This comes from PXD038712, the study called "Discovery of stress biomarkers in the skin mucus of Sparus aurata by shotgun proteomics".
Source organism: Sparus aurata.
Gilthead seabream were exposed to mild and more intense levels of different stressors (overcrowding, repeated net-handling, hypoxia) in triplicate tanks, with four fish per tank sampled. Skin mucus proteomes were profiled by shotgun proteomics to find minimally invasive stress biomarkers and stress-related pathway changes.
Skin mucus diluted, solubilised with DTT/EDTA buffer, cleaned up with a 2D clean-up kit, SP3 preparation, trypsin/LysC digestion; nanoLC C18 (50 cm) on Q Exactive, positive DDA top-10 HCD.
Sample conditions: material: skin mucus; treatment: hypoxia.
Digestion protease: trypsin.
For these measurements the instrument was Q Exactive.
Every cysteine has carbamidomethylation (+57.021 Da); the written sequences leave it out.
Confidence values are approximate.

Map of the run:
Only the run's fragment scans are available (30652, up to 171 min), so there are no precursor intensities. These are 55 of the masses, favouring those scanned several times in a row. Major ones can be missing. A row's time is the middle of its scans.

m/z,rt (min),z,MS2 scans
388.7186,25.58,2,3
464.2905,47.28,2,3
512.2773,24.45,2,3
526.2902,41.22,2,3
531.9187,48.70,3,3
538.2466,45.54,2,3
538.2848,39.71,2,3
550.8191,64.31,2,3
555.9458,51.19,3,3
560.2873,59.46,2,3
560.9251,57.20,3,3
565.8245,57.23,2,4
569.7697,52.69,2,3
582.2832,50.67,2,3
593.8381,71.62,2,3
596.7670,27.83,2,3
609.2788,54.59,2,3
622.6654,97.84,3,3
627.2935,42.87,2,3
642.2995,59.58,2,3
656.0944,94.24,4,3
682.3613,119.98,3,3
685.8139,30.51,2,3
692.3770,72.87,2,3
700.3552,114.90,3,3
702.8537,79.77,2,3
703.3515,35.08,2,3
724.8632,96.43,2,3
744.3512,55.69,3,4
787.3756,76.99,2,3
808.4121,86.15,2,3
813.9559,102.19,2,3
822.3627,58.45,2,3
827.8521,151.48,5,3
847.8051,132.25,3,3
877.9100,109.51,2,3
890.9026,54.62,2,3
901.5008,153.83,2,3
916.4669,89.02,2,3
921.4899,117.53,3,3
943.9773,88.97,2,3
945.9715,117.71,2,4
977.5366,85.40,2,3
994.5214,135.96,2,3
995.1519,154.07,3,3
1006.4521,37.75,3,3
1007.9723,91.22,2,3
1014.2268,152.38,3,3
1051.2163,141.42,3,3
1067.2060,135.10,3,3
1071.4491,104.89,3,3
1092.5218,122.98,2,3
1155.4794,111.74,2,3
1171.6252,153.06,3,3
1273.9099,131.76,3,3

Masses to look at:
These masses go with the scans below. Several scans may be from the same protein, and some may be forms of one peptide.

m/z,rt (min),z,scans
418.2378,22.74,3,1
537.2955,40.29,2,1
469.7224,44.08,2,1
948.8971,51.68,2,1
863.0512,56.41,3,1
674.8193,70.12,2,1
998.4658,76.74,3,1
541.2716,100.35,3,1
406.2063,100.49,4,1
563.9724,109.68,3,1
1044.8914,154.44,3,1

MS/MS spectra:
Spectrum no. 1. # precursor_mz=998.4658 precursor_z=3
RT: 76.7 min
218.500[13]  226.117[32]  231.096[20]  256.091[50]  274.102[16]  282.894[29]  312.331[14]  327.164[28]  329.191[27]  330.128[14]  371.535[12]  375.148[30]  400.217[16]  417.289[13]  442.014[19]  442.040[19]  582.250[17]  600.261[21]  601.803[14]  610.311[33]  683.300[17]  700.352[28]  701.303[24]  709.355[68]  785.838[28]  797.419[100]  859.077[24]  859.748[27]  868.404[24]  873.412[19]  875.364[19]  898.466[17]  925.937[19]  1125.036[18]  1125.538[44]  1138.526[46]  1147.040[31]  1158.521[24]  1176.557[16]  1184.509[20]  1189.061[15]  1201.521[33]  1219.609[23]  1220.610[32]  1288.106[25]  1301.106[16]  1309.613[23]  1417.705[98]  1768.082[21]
Interpreted peaks:
226.117 int PGA
231.096 int ET
256.091 b3-H2O
274.102 b3
327.164 int TPGA
329.191 y3
375.148 b4
582.250 b7-H2O
600.261 b7
610.311 y13 2+
683.300 b8-H2O
700.352 y15-H2O 2+
701.303 b8
709.355 y15 2+
797.419 y9
898.466 y10
1219.609 y13
1220.610 y13 M+1
1417.705 y15
Best candidate: GSETPGATPSTRMWDPTPSHTPAGAATPGR as its M+2 isotope
Est. probability: 0.90

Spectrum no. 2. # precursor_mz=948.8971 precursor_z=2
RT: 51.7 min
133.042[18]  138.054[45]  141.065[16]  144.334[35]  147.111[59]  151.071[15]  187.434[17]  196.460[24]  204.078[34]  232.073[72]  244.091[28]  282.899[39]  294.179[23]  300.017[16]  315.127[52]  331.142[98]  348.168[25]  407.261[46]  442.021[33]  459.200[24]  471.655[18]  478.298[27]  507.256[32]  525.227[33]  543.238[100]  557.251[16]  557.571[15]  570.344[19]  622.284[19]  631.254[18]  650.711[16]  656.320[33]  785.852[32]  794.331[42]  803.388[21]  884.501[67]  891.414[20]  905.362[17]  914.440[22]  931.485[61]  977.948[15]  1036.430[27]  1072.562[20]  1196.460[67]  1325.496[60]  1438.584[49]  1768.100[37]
Interpreted peaks:
133.042 a1
147.111 y1
204.078 a2
232.073 b2
331.142 b3
459.200 b4
507.256 y4
622.284 y5
794.331 y7
905.362 y8-NH3
1036.430 y9
1196.460 y10
1325.496 y11
1438.584 y12
Best candidate: CAVQLECNQGDDSCLK
Est. probability: 0.99

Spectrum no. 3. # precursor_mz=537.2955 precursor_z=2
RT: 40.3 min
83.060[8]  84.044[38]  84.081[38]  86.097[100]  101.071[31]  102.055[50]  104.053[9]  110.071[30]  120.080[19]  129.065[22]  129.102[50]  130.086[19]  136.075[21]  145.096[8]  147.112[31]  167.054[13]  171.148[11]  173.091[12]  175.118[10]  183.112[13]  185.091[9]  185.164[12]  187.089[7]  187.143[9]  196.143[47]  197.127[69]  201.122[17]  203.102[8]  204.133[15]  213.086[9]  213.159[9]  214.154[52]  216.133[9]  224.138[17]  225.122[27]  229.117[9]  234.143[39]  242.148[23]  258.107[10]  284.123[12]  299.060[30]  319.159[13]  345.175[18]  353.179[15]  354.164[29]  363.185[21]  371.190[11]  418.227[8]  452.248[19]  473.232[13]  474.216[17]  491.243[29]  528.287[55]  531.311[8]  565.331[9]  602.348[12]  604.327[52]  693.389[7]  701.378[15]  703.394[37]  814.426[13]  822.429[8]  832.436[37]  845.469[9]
Interpreted peaks:
84.044 imm. E-H2O
84.081 imm. K-NH3
86.097 imm. L/I
101.071 a1
102.055 imm. E
129.102 y1-H2O
130.086 y1-NH3
147.112 y1
185.164 int VL-CO
201.122 int EV-CO
213.159 int VL
214.154 a2
216.133 y2-H2O
224.138 b2-H2O
225.122 b2-NH3
229.117 int EV
234.143 y2
242.148 b2
258.107 int QE
345.175 y3-H2O
353.179 b3-H2O
354.164 b3-NH3
363.185 y3
371.190 b3
452.248 b4-H2O
473.232 y4-H2O
474.216 y4-NH3
491.243 y4
528.287 prec-H2O 2+
565.331 b5-H2O
604.327 y5
693.389 b6-H2O
703.394 y6
814.426 y7-H2O
822.429 b7-H2O
832.436 y7
Best candidate: QIEVLQESK
Est. probability: 0.99
Another precursor seems to contribute: ETAATALVDGK (2+, m/z 538.28): y2 204.133, y3 319.159, y4 418.227, y5 531.311, y6 602.348, y9 845.469

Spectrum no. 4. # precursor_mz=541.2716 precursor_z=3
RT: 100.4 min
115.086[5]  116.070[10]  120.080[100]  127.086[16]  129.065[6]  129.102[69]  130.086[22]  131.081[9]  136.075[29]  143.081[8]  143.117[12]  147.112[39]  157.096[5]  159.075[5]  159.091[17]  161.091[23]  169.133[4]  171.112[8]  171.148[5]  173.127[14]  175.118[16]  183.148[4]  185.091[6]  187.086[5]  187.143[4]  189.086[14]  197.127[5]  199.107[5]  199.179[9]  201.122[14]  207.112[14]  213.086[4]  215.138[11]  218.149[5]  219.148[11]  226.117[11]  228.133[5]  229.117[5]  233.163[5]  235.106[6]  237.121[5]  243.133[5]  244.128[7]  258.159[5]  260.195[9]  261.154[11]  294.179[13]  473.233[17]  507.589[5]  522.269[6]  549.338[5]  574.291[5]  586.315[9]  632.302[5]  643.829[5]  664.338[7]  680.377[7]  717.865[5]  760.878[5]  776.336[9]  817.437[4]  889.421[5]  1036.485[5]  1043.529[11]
Interpreted peaks:
120.080 imm. F
129.102 y1-H2O
130.086 y1-NH3
147.112 y1
161.091 a2
189.086 b2
294.179 y2
507.589 y13 3+
522.269 y9 2+
549.338 y5
586.315 y10 2+
643.829 y11 2+
680.377 y6
760.878 y13 2+
817.437 y7
1043.529 y9
Best candidate: TSFDKPEHMAALFK
Est. probability: 0.99

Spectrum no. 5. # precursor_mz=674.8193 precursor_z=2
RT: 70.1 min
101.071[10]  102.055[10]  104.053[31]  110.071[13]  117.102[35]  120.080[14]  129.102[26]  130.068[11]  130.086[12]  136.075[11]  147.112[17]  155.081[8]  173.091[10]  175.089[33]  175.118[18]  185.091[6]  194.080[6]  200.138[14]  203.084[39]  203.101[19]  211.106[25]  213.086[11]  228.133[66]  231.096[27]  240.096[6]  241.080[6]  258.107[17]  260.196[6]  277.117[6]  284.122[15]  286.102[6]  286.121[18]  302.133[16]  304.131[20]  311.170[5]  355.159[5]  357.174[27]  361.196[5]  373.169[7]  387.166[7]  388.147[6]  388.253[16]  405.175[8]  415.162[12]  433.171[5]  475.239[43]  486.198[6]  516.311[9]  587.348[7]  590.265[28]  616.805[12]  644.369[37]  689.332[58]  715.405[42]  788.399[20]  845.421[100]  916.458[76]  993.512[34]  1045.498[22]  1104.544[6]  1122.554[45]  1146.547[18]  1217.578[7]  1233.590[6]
Interpreted peaks:
102.055 imm. E
104.053 imm. M
155.081 int AT-H2O
173.091 int AT
175.089 a2
175.118 y1
203.084 b2
203.101 int TE-CO
213.086 int TE-H2O
228.133 int AGV
231.096 int TE
240.096 int EAG-H2O
258.107 int EAG
284.122 int ATE-H2O
286.121 b3-H2O
302.133 int ATE
304.131 b3
357.174 int EAGV
361.196 y2
373.169 int ATEA
405.175 a4
415.162 b4-H2O
433.171 b4
475.239 y3
486.198 b5-H2O
590.265 y4
689.332 y5
788.399 y6
845.421 y7
916.458 y8
1045.498 y9
1146.547 y10
1217.578 y11
Best candidate: MATEAGVVDNWR
Est. probability: 0.99

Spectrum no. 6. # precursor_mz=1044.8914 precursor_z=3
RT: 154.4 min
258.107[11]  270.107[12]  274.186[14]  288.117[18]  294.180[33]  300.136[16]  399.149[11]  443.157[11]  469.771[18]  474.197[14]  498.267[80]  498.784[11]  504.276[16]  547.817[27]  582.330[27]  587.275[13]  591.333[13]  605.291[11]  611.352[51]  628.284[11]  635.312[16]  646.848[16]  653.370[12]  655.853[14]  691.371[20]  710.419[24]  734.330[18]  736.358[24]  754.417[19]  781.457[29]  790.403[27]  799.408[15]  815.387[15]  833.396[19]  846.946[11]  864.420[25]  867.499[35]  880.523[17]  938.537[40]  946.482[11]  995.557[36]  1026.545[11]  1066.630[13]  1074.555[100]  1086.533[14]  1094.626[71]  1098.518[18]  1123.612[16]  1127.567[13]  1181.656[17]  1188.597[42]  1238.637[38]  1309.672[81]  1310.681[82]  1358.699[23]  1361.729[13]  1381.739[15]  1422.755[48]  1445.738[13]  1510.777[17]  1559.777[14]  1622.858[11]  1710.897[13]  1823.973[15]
Interpreted peaks:
270.107 int SEA-H2O
288.117 int SEA
294.180 y2
469.771 b10 2+
498.267 y4
547.817 b12 2+
582.330 b6
591.333 b13 2+
611.352 y5
646.848 b14-H2O 2+
653.370 b7
655.853 b14 2+
691.371 b15 2+
710.419 y6
754.417 b8
781.457 y7
790.403 b17-H2O 2+
799.408 b17 2+
846.946 b18-H2O 2+
867.499 b9
880.523 y8
938.537 b10
995.557 b11
1066.630 a12
1094.626 b12
1123.612 y10
1181.656 b13
1238.637 y11
1309.672 y12
1310.681 y12 M+1
1381.739 b15
1422.755 y13
1510.777 b16
1622.858 y15
1710.897 b18
1823.973 b19
Best candidate: RTGPAVATLAGVSEAESLIADNEVAVIGFFK
Est. probability: 0.99

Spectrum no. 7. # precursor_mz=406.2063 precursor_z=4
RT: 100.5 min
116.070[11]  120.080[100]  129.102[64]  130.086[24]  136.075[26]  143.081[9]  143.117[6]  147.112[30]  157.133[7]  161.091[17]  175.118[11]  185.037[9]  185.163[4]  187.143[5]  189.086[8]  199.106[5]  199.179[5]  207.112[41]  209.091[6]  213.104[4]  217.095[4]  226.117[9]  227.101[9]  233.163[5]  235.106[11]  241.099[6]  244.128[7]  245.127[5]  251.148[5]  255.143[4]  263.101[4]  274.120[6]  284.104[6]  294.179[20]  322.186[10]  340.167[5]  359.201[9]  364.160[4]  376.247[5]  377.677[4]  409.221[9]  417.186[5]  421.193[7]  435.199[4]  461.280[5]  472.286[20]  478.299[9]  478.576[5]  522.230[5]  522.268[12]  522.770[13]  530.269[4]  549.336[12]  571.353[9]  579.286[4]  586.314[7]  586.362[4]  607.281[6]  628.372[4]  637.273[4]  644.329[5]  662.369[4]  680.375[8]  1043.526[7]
Same neutral mass as scan 4, at another charge and at about the same time. The peaks in common include that scan's b2, y1, y2, y5, y6, y9, y9 2+ and y10 2+.
Interpreted peaks:
120.080 imm. F
129.102 y1-H2O
130.086 y1-NH3
147.112 y1
161.091 a2
189.086 b2
274.120 int MAA
294.179 y2
364.160 int PEH
409.221 y7 2+
478.299 y4
478.576 y12 3+
522.268 y9 2+
522.770 y9 2+ M+1
549.336 y5
586.314 y10 2+
637.273 int PEHMAA
680.375 y6
1043.526 y9
Best candidate: TSFDKPEHMAALFK
Est. probability: 0.99

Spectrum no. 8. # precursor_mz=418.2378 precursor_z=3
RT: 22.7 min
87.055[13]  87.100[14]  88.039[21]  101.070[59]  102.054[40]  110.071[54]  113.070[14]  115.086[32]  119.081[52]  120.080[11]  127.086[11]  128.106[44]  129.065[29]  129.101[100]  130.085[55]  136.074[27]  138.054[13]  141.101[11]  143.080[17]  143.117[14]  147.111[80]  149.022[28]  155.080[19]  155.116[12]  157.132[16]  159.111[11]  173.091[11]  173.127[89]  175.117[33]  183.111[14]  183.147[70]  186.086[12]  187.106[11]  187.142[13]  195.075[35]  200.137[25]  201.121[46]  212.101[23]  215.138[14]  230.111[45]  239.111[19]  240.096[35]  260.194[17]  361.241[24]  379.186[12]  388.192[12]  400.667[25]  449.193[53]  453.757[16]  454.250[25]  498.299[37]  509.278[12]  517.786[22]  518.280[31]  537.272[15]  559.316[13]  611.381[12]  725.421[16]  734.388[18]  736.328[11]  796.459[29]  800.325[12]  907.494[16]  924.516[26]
Interpreted peaks: -
Best candidate: no reliable match

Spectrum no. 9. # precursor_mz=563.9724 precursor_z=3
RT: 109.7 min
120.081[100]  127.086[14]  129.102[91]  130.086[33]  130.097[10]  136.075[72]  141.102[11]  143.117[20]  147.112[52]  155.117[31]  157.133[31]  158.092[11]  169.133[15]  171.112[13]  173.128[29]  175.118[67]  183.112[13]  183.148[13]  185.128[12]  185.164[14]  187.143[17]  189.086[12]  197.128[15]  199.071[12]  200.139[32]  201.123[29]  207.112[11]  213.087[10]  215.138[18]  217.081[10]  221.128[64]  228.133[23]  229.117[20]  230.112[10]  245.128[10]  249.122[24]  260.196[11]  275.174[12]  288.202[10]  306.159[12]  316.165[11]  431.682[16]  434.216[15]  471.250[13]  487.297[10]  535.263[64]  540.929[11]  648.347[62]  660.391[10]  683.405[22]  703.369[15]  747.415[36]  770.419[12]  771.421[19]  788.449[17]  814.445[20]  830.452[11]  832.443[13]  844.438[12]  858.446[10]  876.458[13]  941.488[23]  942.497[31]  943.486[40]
Interpreted peaks:
158.092 y1-NH3
175.118 y1
306.159 y2
316.165 y5-NH3 2+
434.216 y3
535.263 y4
648.347 y5
683.405 b6
747.415 y6
814.445 b7
858.446 y7-H2O
876.458 y7
943.486 b8
Best candidate: KLVVENMEVLTQMR
Est. probability: 0.99

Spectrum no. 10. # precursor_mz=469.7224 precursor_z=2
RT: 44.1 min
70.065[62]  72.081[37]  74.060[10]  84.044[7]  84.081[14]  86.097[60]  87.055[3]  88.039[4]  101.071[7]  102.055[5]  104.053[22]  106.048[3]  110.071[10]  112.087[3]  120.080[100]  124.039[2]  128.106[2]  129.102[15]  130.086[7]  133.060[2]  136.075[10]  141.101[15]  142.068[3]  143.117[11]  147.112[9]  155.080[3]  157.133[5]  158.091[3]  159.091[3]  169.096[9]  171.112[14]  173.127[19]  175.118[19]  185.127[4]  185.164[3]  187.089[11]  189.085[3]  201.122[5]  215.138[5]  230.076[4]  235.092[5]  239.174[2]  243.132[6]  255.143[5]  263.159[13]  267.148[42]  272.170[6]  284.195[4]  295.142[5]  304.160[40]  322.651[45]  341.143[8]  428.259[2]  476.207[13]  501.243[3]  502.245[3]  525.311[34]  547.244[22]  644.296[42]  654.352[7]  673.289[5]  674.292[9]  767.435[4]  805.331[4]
Interpreted peaks:
70.065 imm. P
84.044 imm. E-H2O
88.039 imm. D
102.055 imm. E
112.087 imm. R-NH3
120.080 imm. F
141.101 int PA-CO
158.091 y1-NH3
169.096 int PA
175.118 y1
267.148 a2
295.142 b2
304.160 y2
322.651 y6 2+
341.143 int PAGD
476.207 y4
502.245 b5-H2O
547.244 y5
644.296 y6
Best candidate: FFPAGDER
Est. probability: 0.99

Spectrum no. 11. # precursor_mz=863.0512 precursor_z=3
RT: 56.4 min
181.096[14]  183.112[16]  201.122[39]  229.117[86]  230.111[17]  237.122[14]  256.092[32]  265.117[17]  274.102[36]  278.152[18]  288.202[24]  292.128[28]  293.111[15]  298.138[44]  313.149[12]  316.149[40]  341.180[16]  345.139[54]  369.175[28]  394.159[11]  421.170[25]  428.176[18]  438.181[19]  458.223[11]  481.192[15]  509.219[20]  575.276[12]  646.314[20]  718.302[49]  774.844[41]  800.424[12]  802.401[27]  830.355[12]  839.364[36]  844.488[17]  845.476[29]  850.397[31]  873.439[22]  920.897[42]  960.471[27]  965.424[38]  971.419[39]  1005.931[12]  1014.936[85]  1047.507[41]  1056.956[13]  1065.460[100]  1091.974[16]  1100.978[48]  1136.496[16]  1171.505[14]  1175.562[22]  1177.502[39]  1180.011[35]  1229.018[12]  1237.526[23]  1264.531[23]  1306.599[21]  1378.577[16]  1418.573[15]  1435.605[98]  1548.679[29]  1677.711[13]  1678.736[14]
Interpreted peaks:
201.122 a2
229.117 b2
230.111 int SAA
237.122 int TY-CO
256.092 int DSA-H2O
265.117 int TY
274.102 int DSA
278.152 y2
293.111 int YE
298.138 b3-H2O
316.149 b3
345.139 int DSAA
369.175 b4-H2O
394.159 int TYE
438.181 y3
458.223 b5
481.192 int STYE
509.219 y4
718.302 y13 2+
774.844 y14 2+
830.355 y15-H2O 2+
839.364 y15 2+
850.397 y7
920.897 y16 2+
965.424 y8
971.419 y17 2+
1005.931 y18-H2O 2+
1014.936 y18 2+
1065.460 y19 2+
1091.974 y20-H2O 2+
1100.978 y20 2+
1136.496 y21 2+
1171.505 y22-NH3 2+
1177.502 y10
1180.011 y22 2+
1229.018 y23-NH3 2+
1237.526 y23 2+
1264.531 y11
1378.577 y12
1418.573 y13-NH3
1435.605 y13
1548.679 y14
1677.711 y15
Best candidate: IDSAATSTYEIGNSPDDRGQACMK
Est. probability: 0.99
Another precursor seems to contribute: YQEMQSSAGVAGDDLR (2+, m/z 863.89): y2 288.202, b2 292.128, b3 421.170, y5 575.276, y6 646.314, y8 802.401, y9 873.439, y10 960.471, y11 1047.507, y12 1175.562, y13 1306.599

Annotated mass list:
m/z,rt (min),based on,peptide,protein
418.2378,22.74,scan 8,not assigned,-
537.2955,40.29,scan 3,QIEVLQESK,TBCA
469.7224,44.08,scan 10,FFPAGDER,P4HB
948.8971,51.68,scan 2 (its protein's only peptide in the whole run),CAVQLECNQGDDSCLK,CD59 glycoprotein (A0A671W433) (rests on one peptide)
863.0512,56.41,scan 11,IDSAATSTYEIGNSPDDRGQACMK,ACP1
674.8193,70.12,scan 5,MATEAGVVDNWR,ACP1
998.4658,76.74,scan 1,GSETPGATPSTRMWDPTPSHTPAGAATPGR as its M+2 isotope,SF3B1
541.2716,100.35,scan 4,TSFDKPEHMAALFK,NCKAP1
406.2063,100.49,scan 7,TSFDKPEHMAALFK,NCKAP1
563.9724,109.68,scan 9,KLVVENMEVLTQMR,NCKAP1
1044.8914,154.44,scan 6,RTGPAVATLAGVSEAESLIADNEVAVIGFFK,P4HB

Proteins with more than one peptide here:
- Scans 4, 7 and 9: 2 peptides of Nck-associated protein 1 (NCKAP1, A0A671VT59). These scans cover residues 874-901 of its 1134 residues.
- Scans 5 and 11: 2 peptides of Low molecular weight phosphotyrosine protein phosphatase (ACP1, A0A671XJT3). These scans cover residues 30-65 of its 196 residues.
- Scans 6 and 10: 2 peptides of Protein disulfide-isomerase (P4HB, A0A671TLY7). These scans cover residues 130-160 and 443-450 of its 513 residues.